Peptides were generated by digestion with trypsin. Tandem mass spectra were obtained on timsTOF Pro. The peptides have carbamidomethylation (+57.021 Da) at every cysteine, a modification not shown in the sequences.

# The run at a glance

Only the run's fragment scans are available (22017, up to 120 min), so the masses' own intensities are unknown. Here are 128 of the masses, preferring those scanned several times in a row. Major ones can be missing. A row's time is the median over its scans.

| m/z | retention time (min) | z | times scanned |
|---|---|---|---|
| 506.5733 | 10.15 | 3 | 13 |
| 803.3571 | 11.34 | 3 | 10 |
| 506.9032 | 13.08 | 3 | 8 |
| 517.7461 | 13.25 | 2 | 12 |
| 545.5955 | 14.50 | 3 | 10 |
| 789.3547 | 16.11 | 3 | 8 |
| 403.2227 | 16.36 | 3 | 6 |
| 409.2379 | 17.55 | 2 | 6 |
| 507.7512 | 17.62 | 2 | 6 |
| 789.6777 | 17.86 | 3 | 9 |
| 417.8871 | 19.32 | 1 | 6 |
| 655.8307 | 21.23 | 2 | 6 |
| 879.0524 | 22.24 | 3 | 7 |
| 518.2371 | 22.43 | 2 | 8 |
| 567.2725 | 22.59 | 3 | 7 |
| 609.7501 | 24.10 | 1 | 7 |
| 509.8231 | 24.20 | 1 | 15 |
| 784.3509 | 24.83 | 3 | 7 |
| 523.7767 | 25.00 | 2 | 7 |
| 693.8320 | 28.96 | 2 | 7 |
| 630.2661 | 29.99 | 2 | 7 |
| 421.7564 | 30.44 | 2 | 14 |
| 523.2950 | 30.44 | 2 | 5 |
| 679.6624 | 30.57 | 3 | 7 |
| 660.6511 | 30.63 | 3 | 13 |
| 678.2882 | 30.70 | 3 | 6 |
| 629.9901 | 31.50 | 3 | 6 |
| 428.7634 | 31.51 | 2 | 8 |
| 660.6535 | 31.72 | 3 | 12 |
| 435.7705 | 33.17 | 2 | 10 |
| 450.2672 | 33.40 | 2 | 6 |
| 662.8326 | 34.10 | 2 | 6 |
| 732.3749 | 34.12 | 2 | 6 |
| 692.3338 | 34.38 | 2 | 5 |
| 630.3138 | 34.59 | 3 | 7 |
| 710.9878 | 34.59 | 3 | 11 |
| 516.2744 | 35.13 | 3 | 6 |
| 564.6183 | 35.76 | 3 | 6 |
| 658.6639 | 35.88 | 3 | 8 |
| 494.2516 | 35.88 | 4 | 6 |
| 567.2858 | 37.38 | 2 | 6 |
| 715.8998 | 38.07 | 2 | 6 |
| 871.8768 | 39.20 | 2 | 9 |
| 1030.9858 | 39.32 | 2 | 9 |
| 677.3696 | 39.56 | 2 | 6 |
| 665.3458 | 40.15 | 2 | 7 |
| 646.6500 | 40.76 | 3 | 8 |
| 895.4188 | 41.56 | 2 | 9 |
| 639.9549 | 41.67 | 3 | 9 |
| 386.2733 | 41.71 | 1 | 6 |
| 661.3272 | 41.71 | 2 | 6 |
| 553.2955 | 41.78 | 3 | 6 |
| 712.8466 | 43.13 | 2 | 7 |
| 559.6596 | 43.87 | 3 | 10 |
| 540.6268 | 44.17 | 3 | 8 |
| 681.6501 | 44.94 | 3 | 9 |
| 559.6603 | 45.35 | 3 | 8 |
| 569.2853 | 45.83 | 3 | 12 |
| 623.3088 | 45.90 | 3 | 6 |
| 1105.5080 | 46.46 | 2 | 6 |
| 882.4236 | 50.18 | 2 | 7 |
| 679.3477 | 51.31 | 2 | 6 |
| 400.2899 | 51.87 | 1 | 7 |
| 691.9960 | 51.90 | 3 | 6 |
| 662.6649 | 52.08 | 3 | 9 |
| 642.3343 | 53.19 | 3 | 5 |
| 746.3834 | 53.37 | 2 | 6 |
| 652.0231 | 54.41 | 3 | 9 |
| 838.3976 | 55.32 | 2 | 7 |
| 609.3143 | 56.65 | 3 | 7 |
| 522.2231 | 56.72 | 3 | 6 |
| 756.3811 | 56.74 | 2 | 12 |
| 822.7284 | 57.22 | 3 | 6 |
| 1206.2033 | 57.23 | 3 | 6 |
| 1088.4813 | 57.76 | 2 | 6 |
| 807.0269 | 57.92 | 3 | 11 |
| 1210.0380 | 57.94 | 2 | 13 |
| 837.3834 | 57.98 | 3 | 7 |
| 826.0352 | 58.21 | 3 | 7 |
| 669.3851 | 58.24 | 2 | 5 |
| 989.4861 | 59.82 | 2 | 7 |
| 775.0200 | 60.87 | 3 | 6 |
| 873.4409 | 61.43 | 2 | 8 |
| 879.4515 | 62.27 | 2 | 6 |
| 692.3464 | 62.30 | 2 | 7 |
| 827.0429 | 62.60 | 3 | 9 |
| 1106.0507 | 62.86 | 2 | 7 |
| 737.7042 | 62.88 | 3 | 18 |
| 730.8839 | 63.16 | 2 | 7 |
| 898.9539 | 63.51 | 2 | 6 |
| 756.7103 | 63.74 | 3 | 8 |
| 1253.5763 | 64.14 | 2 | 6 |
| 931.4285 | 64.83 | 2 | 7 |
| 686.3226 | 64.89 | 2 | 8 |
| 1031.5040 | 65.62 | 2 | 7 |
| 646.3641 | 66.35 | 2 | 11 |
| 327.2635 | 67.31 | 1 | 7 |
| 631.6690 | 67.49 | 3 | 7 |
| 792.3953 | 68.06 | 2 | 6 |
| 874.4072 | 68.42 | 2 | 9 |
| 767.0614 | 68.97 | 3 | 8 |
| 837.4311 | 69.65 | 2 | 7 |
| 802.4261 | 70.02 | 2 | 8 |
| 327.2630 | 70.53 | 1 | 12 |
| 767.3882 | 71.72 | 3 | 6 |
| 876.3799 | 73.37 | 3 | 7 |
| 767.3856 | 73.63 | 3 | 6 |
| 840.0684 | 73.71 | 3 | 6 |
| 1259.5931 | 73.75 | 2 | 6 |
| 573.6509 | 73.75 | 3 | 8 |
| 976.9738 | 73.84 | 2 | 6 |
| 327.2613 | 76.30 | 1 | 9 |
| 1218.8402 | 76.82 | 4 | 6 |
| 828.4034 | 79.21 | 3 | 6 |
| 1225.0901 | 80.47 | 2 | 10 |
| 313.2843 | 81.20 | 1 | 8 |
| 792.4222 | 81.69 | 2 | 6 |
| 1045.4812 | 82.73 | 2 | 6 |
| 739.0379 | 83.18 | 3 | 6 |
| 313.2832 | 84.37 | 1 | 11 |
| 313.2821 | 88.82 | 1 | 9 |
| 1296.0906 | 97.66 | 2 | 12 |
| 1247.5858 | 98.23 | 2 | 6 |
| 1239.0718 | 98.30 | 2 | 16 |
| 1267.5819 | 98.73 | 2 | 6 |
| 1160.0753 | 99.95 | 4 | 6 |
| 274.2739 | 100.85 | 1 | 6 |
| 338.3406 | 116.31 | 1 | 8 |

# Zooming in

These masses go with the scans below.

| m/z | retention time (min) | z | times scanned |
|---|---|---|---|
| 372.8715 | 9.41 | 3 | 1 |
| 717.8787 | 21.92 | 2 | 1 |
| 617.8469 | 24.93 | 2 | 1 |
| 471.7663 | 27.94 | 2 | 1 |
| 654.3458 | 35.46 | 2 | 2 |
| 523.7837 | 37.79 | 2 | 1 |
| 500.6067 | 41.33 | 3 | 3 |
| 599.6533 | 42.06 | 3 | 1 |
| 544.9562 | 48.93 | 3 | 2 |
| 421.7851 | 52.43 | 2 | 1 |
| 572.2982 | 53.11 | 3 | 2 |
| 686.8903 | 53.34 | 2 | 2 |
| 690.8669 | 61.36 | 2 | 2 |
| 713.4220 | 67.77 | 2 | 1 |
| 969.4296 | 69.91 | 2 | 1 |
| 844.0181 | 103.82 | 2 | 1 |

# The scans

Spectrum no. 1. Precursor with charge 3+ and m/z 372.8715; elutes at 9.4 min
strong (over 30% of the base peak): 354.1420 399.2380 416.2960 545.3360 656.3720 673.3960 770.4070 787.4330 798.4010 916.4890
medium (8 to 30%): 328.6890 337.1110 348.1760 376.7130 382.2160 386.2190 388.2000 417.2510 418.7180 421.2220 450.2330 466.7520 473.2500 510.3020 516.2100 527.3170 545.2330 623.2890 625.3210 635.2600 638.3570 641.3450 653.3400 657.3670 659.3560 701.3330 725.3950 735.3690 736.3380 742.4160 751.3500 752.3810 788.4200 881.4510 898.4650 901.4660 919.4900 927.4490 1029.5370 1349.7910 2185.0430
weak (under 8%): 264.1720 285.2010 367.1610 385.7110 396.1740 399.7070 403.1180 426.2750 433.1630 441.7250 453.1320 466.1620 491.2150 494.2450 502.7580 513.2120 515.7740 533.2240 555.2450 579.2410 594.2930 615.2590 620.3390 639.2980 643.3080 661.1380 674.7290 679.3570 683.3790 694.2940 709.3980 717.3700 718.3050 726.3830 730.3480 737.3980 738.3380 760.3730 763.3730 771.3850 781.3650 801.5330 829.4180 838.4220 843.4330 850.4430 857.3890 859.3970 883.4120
Fragment ions: 673.3960 = y(5), 787.4330 = y(6), 916.4890 = y(7), 545.3360 = y(4), 656.3720 = y(5)-NH3, 770.4070 = y(6)-NH3, 416.2960 = y(3), 898.4650 = y(7)-H2O, 450.2330 = y(7)-NH3++, 328.6890 = y(5)-NH3++, 264.1720 = y(4)-H2O++, 385.7110 = y(6)-NH3++, 555.2450 = b(5)-NH3, 285.2010 = y(2)-H2O
Interpretation: SLENQELRK (firm, 99%)

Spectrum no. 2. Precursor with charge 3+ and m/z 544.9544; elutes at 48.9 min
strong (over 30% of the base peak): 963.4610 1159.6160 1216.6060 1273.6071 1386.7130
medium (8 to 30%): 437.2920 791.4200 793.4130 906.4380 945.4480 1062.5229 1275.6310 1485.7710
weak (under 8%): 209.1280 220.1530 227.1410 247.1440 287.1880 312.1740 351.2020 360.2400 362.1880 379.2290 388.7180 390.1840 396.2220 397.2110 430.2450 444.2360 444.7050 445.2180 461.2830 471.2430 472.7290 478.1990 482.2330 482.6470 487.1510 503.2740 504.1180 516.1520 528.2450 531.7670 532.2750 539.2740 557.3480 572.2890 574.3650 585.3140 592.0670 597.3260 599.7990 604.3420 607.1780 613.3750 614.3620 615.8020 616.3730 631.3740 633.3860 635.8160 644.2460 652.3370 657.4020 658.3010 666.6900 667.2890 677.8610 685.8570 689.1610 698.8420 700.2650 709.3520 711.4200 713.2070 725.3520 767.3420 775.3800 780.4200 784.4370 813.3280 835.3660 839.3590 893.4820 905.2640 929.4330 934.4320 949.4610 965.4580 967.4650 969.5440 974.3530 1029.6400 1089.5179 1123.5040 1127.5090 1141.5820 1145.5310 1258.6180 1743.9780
Fragment ions: 1386.7130 = y(14), 963.4610 = y(9), 1273.6071 = b(13), 1216.6060 = y(12), 791.4200 = y(7), 1485.7710 = y(15), 1062.5229 = y(10), 906.4380 = y(8), 945.4480 = y(9)-H2O, 247.1440 = b(2), 574.3650 = y(5), 614.3620 = y(6)-NH3, 445.2180 = y(8)-NH3++, 461.2830 = y(4), 539.2740 = prec-NH3+++, 599.7990 = y(12)-H2O++, 531.7670 = y(10)++, 1141.5820 = y(11)-H2O, 482.2330 = y(9)++, 631.3740 = y(6), 613.3750 = y(6)-H2O, 557.3480 = y(5)-NH3, 360.2400 = y(3)
Interpretation: FVIGGPVGDCGLTGRK (firm, 99%)

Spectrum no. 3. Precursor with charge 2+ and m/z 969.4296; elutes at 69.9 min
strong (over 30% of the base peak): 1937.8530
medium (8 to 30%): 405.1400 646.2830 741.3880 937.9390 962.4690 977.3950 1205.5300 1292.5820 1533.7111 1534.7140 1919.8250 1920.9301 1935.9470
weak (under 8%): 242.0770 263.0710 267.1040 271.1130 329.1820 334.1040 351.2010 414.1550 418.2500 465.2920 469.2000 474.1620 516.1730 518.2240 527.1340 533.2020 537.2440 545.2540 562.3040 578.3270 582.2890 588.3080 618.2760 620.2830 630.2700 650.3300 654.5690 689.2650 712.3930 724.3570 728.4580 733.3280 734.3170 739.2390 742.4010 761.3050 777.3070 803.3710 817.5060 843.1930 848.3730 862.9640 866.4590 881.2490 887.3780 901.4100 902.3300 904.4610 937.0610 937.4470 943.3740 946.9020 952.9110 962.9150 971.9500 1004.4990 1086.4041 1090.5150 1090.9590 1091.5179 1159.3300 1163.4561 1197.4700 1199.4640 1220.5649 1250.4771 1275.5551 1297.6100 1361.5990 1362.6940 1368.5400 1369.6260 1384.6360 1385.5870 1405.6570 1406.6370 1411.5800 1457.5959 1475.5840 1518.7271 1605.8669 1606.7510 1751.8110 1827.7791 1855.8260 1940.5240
Fragment ions: 1937.8530 = prec, 1292.5820 = y(11), 646.2830 = b(6), 977.3950 = b(9), 1205.5300 = y(10), 405.1400 = b(4), 741.3880 = y(6), 1534.7140 = y(13) isotope, 1533.7111 = y(13), 351.2010 = y(3), 533.2020 = b(5), 1405.6570 = y(12), 334.1040 = b(3), 578.3270 = y(5), 469.2000 = b(5)-CH4SO, 904.4610 = y(7), 516.1730 = b(5)-NH3, 1091.5179 = y(9) isotope, 1090.5150 = y(9), 733.3280 = b(7), 537.2440 = y(9)-NH3++, 724.3570 = y(6)-NH3, 263.0710 = b(2), 1275.5551 = y(11)-NH3, 329.1820 = int(QLS), 582.2890 = b(6)-CH4SO, 1197.4700 = b(11)
Interpretation: M(ox)DAAQLSDEGYYNIFGK (firm, 99%)

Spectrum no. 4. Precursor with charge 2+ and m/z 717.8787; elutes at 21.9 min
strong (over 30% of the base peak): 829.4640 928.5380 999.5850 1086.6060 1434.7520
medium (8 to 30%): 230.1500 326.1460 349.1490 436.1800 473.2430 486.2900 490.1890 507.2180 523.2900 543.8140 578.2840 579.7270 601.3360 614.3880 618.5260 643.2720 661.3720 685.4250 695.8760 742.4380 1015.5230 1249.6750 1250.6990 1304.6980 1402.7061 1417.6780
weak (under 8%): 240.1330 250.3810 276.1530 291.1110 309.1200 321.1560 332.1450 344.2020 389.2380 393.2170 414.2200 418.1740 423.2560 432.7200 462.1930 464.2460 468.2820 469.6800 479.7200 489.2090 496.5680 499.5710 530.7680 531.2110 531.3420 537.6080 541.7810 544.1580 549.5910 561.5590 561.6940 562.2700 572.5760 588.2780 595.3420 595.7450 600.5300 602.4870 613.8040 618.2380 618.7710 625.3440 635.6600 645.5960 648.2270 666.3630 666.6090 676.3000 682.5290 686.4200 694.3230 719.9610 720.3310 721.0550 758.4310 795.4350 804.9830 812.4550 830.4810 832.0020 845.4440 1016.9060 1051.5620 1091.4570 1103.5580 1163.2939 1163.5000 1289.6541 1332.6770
Fragment ions: 1434.7520 = prec, 1086.6060 = y(11), 829.4640 = y(8), 999.5850 = y(10), 928.5380 = y(9), 1249.6750 = y(12), 349.1490 = b(3), 486.2900 = y(4), 742.4380 = y(7), 490.1890 = b(5)-NH3, 507.2180 = b(5), 685.4250 = y(6), 543.8140 = y(11)++, 614.3880 = y(5), 436.1800 = b(4), 625.3440 = y(12)++, 418.1740 = b(4)-H2O, 321.1560 = a(3), 489.2090 = b(5)-H2O, 588.2780 = b(6)-H2O, 389.2380 = y(3), 276.1530 = y(2), 468.2820 = y(4)-H2O, 812.4550 = y(8)-NH3, 676.3000 = b(7)-NH3
Interpretation: NAYSAVSGAKPIEK (firm, 99%)

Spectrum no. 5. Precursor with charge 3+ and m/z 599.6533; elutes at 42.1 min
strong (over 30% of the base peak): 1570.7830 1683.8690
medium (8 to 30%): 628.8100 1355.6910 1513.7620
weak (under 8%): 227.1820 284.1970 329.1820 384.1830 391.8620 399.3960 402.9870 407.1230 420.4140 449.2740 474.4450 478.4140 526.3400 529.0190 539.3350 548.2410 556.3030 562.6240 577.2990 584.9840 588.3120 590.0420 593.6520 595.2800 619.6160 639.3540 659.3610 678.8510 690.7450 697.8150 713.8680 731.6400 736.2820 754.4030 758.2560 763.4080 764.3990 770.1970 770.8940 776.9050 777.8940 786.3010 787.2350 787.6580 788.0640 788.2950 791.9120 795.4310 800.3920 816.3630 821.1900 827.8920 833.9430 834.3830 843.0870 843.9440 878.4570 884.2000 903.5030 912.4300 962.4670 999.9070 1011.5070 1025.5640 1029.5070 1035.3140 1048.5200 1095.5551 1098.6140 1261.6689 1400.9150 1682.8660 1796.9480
Fragment ions: 1570.7830 = y(15), 1683.8690 = y(16), 1513.7620 = y(14), 1355.6910 = y(12), 628.8100 = y(11)++, 713.8680 = y(13)++, 1796.9480 = prec, 593.6520 = prec-H2O+++, 329.1820 = int(LGSA), 816.3630 = y(7)-NH3, 284.1970 = b(3), 754.4030 = b(15)++, 548.2410 = y(5)
Interpretation: ILGSAVNPVLREGNSDR (firm, 99%)

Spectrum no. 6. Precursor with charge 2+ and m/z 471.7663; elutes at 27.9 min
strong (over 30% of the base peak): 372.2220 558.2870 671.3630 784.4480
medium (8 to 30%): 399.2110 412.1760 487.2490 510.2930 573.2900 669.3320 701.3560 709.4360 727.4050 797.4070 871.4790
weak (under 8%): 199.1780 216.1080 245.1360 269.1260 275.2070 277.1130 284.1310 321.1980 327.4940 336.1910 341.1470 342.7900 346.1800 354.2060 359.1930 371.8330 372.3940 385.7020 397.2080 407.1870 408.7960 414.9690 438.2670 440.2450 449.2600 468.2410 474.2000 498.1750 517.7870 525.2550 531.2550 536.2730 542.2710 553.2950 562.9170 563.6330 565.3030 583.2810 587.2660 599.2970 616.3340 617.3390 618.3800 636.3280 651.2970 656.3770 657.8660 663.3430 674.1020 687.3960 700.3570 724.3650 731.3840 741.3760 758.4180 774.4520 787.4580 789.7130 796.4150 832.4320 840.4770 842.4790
Fragment ions: 671.3630 = y(7), 558.2870 = y(6), 372.2220 = y(4), 784.4480 = y(8), 871.4790 = y(9), 487.2490 = y(5), 336.1910 = y(7)++, 553.2950 = b(6)-H2O, 438.2670 = b(5)-H2O, 796.4150 = b(9), 397.2080 = int(LADP)
Interpretation: ASILADPAGK (firm, 99%)

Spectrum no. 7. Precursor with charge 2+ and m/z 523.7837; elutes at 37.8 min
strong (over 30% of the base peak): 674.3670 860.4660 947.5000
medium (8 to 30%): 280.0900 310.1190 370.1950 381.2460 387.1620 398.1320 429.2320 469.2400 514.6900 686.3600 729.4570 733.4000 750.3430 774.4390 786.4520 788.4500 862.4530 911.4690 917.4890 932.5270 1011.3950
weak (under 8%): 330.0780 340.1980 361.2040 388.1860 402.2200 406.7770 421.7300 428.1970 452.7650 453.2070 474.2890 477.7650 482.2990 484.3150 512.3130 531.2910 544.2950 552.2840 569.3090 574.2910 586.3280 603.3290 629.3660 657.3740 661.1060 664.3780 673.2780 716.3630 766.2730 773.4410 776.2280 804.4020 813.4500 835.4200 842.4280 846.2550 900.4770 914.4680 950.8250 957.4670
Fragment ions: 947.5000 = y(9), 674.3670 = y(6), 860.4660 = y(8), 686.3600 = b(7), 773.4410 = y(7), 421.7300 = y(8)-H2O++, 603.3290 = y(5), 361.2040 = y(3), 474.2890 = y(4)
Interpretation: VSSVAELVDK (firm, 99%)

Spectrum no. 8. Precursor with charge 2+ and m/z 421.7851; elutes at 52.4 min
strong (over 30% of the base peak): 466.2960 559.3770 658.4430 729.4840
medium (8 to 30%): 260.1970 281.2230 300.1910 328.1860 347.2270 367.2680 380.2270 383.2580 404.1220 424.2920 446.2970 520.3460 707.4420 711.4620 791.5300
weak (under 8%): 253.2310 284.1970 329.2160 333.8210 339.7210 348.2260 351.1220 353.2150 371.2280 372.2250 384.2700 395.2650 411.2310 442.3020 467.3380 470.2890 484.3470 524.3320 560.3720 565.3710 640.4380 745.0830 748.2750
Fragment ions: 729.4840 = y(7), 658.4430 = y(6), 559.3770 = y(5), 347.2270 = y(3), 446.2970 = y(4), 300.1910 = int(LVS), 260.1970 = y(2), 565.3710 = b(6)-H2O, 284.1970 = b(3), 329.2160 = y(3)-H2O, 640.4380 = y(6)-H2O
Interpretation: IAVLVSLK (firm, 99%)

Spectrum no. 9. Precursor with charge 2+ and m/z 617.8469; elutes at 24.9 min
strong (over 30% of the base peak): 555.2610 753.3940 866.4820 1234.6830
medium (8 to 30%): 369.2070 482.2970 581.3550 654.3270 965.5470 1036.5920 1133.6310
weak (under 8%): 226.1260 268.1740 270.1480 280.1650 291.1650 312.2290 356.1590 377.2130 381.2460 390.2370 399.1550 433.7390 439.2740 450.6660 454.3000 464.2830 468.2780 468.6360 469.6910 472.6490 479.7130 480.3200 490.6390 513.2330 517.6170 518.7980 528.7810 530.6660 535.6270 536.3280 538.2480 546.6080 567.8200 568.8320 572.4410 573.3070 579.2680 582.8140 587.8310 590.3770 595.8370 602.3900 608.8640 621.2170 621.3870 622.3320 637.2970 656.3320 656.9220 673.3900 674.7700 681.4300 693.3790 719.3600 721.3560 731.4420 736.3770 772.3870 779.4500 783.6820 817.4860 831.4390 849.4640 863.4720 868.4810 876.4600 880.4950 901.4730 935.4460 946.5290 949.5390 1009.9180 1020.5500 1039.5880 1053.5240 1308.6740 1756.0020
Fragment ions: 1234.6830 = prec, 866.4820 = y(7), 753.3940 = y(6), 555.2610 = y(4), 1133.6310 = y(10), 654.3270 = y(5), 965.5470 = y(8), 1036.5920 = y(9), 482.2970 = b(5), 369.2070 = b(4), 581.3550 = b(6), 433.7390 = y(7)++, 270.1480 = b(3), 454.3000 = a(5), 518.7980 = y(9)++, 849.4640 = y(7)-NH3, 817.4860 = b(8), 464.2830 = b(5)-H2O, 946.5290 = b(9), 736.3770 = y(6)-NH3, 381.2460 = int(PAVL), 637.2970 = y(5)-NH3
Interpretation: TPAVLVVHENR (firm, 99%)

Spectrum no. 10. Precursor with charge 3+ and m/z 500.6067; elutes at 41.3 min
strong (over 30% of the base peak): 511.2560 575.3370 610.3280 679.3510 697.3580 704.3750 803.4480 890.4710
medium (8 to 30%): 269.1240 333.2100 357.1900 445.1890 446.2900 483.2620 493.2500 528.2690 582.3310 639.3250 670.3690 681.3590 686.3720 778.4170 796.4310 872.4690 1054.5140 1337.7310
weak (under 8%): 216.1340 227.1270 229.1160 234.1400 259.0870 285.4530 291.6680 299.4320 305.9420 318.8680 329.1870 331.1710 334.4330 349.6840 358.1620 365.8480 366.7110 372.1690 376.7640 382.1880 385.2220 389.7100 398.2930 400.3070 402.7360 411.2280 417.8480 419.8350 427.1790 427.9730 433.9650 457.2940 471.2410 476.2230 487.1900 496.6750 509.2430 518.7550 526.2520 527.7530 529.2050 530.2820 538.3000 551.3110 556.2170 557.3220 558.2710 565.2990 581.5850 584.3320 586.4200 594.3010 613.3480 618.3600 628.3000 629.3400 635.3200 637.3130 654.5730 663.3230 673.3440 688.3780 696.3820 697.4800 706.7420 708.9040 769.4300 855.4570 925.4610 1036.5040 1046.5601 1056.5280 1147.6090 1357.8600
Fragment ions: 704.3750 = y(6), 610.3280 = b(6), 697.3580 = b(7), 890.4710 = y(8), 575.3370 = y(5), 679.3510 = b(7)-H2O, 511.2560 = b(5), 803.4480 = y(7), 582.3310 = a(6), 686.3720 = y(6)-H2O, 483.2620 = a(5), 796.4310 = b(8), 1054.5140 = b(10), 269.1240 = b(2)-NH3, 872.4690 = y(8)-H2O, 445.1890 = int(SVEE), 493.2500 = b(5)-H2O, 357.1900 = b(3), 333.2100 = y(3), 778.4170 = b(8)-H2O, 446.2900 = y(4), 471.2410 = int(VEEI), 1036.5040 = b(10)-H2O, 234.1400 = y(2), 557.3220 = y(5)-H2O, 389.7100 = b(8)-H2O++, 527.7530 = b(10)++, 518.7550 = b(10)-H2O++, 1046.5601 = y(10), 229.1160 = int(VE), 329.1870 = a(3), 216.1340 = y(2)-H2O, 925.4610 = b(9)
Interpretation: ERAPGVSVEEIVSK (firm, 99%)

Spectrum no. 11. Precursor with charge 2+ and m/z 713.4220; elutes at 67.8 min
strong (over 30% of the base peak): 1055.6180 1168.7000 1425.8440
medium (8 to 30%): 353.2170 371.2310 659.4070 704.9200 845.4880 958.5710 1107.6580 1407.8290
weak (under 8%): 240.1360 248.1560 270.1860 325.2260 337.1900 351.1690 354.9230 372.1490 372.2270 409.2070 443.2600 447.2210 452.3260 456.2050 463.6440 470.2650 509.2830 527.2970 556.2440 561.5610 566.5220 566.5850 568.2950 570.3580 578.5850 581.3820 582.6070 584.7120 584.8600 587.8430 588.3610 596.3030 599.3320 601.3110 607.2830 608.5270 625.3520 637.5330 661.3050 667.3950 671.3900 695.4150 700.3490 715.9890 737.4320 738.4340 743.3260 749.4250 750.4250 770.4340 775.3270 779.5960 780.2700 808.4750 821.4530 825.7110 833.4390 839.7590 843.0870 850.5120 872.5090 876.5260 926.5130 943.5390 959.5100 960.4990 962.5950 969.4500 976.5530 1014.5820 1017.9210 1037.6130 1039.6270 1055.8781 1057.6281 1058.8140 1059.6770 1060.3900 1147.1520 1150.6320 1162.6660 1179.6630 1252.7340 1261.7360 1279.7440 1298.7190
Fragment ions: 1055.6180 = y(10), 1425.8440 = prec, 1168.7000 = y(11), 845.4880 = y(8), 371.2310 = b(3), 704.9200 = prec-NH3++, 958.5710 = y(9), 659.4070 = y(7), 1107.6580 = b(10), 353.2170 = b(3)-H2O, 588.3610 = y(6), 584.8600 = y(11)++, 1279.7440 = b(12), 750.4250 = b(6)-NH3, 452.3260 = int(KLPL), 1261.7360 = b(12)-H2O, 240.1360 = b(2)-H2O, 570.3580 = y(6)-H2O, 1037.6130 = y(10)-H2O, 749.4250 = b(6)-H2O, 976.5530 = b(9)-H2O, 821.4530 = b(7)-NH3, 248.1560 = y(2)
Interpretation: EKLPLWAGVLATK (firm, 99%)

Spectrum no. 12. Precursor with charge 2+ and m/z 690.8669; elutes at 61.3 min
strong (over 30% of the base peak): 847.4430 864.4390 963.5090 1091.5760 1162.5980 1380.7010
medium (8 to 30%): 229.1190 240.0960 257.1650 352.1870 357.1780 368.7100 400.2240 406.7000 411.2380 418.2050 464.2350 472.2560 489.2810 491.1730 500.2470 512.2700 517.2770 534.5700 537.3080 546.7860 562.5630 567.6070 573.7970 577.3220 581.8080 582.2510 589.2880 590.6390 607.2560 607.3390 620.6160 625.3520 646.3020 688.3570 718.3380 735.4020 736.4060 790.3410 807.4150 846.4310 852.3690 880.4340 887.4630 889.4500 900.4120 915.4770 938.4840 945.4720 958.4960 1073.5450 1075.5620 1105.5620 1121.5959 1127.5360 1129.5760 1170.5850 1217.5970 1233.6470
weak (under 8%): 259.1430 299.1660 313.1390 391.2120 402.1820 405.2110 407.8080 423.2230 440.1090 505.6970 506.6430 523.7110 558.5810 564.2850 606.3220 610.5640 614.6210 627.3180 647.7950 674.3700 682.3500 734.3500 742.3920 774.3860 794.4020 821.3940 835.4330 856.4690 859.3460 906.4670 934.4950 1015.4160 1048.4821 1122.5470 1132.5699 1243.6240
Fragment ions: 963.5090 = y(8), 864.4390 = y(7), 1162.5980 = y(10), 1091.5760 = y(9), 958.4960 = b(9), 517.2770 = b(5), 607.3390 = y(5), 581.8080 = y(10)++, 735.4020 = y(6), 500.2470 = b(5)-NH3, 1233.6470 = y(11), 489.2810 = a(5), 1217.5970 = b(11)-NH3, 418.2050 = b(4), 1105.5620 = b(10), 1073.5450 = y(9)-H2O, 846.4310 = y(7)-H2O, 357.1780 = int(QVE), 682.3500 = prec-NH3++, 405.2110 = y(3)-H2O, 423.2230 = y(3), 774.3860 = b(7)
Interpretation: FAAQVEQALFEK (firm, 99%)

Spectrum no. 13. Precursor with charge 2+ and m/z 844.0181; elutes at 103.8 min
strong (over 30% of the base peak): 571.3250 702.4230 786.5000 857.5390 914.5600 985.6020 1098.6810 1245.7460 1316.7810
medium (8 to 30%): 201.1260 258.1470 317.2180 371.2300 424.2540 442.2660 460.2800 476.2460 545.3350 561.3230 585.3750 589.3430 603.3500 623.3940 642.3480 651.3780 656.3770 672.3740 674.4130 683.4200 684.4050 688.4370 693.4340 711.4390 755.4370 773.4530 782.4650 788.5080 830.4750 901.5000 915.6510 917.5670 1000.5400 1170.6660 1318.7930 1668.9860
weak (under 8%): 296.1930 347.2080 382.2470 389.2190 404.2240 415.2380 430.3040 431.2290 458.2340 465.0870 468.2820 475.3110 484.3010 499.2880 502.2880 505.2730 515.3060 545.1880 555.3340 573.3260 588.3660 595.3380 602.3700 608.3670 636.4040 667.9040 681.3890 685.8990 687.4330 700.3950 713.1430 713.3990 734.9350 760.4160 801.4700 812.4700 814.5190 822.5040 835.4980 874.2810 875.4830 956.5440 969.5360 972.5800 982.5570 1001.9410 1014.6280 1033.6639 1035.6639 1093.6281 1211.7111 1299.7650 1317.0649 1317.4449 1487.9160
Fragment ions: 985.6020 = y(11), 914.5600 = y(10), 1245.7460 = y(13), 1098.6810 = y(12), 1316.7810 = y(14), 571.3250 = b(6)-H2O, 786.5000 = y(8), 857.5390 = y(9), 702.4230 = b(7), 684.4050 = b(7)-H2O, 773.4530 = b(8), 589.3430 = b(6), 442.2660 = b(5), 755.4370 = b(8)-H2O, 317.2180 = y(3), 258.1470 = b(3), 623.3940 = y(13)++, 371.2300 = b(4), 901.5000 = b(10), 830.4750 = b(9), 1170.6660 = b(13), 201.1260 = b(2), 424.2540 = b(5)-H2O, 982.5570 = b(11)-H2O, 1299.7650 = y(14)-NH3, 812.4700 = b(9)-H2O, 835.4980 = prec-NH3++, 734.9350 = y(16)-H2O++, 389.2190 = int(GIAF), 484.3010 = y(11)-H2O++, 588.3660 = y(6), 430.3040 = y(4), 687.4330 = y(7)
Interpretation: TVGIAFLAGAVVASLLGK (firm, 99%)

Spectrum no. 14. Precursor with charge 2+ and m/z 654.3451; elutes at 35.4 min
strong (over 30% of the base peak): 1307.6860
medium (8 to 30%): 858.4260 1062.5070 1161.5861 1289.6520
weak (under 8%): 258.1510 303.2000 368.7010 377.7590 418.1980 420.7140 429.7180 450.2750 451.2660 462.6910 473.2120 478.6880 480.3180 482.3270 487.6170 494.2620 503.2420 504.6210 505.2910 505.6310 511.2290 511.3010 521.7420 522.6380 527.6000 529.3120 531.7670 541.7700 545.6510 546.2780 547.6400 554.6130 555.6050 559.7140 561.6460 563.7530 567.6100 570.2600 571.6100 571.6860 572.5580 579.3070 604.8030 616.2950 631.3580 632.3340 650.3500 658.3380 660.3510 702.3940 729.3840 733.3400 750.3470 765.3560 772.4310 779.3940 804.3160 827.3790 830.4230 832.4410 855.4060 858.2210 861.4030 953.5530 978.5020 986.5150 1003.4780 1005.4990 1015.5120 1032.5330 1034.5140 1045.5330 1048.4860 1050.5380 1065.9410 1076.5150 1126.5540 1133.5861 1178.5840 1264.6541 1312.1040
Fragment ions: 1307.6860 = prec, 858.4260 = b(8), 1062.5070 = b(10), 1161.5861 = b(11), 1133.5861 = a(11), 450.2750 = y(4), 632.3340 = y(6)-H2O, 303.2000 = y(3), 729.3840 = b(7), 1005.4990 = b(9), 1050.5380 = y(10), 779.3940 = y(7), 531.7670 = b(10)++, 429.7180 = b(8)++, 529.3120 = b(5), 579.3070 = y(5), 511.3010 = b(5)-H2O, 258.1510 = b(2), 420.7140 = b(8)-H2O++, 650.3500 = y(6), 1032.5330 = y(10)-H2O
Interpretation: TRASLEAEFGVK (firm, 99%)

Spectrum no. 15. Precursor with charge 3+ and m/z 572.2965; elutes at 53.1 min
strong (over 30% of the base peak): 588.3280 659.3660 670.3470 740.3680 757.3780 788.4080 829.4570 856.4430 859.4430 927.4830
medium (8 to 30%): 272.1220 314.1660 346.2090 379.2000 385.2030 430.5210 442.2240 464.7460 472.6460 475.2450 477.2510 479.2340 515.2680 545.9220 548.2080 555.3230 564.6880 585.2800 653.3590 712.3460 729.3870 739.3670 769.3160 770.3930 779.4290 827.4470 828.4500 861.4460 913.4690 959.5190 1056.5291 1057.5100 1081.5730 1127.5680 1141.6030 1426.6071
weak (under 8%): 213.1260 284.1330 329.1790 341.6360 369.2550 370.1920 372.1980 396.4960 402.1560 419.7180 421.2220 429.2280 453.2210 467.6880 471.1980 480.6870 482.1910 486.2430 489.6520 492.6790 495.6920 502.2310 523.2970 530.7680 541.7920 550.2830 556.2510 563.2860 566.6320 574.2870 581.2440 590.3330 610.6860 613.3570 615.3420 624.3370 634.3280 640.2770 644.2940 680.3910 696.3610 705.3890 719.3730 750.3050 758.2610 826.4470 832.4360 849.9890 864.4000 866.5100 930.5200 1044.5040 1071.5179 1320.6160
Fragment ions: 757.3780 = b(7), 856.4430 = b(8), 788.4080 = y(7), 859.4430 = y(8), 659.3660 = y(6), 740.3680 = b(7)-NH3, 670.3470 = b(6), 588.3280 = y(5), 927.4830 = b(9), 770.3930 = y(7)-H2O, 729.3870 = a(7), 828.4500 = a(8), 739.3670 = b(7)-H2O, 1127.5680 = b(11), 475.2450 = y(4), 442.2240 = int(ALEQ), 379.2000 = b(7)++, 346.2090 = y(3), 1056.5291 = b(10), 385.2030 = int(AEAL), 314.1660 = int(EAL), 555.3230 = b(5), 272.1220 = int(AEA), 421.2220 = y(8)-H2O++, 419.7180 = b(8)-H2O++, 370.1920 = b(7)-H2O++, 329.1790 = y(3)-NH3, 566.6320 = prec-NH3+++, 369.2550 = b(3)
Interpretation: IRVADDSVAEALEQAK (firm, 99%)

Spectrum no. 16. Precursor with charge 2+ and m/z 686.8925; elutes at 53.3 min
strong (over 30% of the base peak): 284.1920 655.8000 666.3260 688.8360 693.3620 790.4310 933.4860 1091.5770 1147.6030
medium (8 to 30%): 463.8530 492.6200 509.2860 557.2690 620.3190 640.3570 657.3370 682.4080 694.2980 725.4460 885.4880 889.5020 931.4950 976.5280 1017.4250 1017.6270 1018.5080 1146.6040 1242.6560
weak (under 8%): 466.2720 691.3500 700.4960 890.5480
Fragment ions: 790.4310 = y(8), 284.1920 = b(3), 889.5020 = y(9), 1242.6560 = y(13)-NH3, 1146.6040 = y(12), 682.4080 = b(7), 620.3190 = y(6), 691.3500 = y(7), 466.2720 = b(5)-H2O
Interpretation: LLGAEVVAVESGTK (good, 90%)

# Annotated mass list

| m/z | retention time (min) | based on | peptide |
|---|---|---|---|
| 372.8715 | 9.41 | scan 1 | SLENQELRK |
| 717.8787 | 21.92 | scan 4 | NAYSAVSGAKPIEK |
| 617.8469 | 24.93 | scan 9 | TPAVLVVHENR |
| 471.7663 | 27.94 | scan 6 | ASILADPAGK |
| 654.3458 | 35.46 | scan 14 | TRASLEAEFGVK |
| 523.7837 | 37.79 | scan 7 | VSSVAELVDK |
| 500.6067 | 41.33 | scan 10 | ERAPGVSVEEIVSK |
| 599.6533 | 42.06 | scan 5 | ILGSAVNPVLREGNSDR |
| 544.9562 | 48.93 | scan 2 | FVIGGPVGDCGLTGRK |
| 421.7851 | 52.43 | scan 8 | IAVLVSLK |
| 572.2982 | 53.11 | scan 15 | IRVADDSVAEALEQAK |
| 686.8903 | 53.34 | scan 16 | LLGAEVVAVESGTK |
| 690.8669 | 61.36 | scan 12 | FAAQVEQALFEK |
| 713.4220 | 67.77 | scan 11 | EKLPLWAGVLATK |
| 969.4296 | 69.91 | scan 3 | M(ox)DAAQLSDEGYYNIFGK |
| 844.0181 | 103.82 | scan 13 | TVGIAFLAGAVVASLLGK |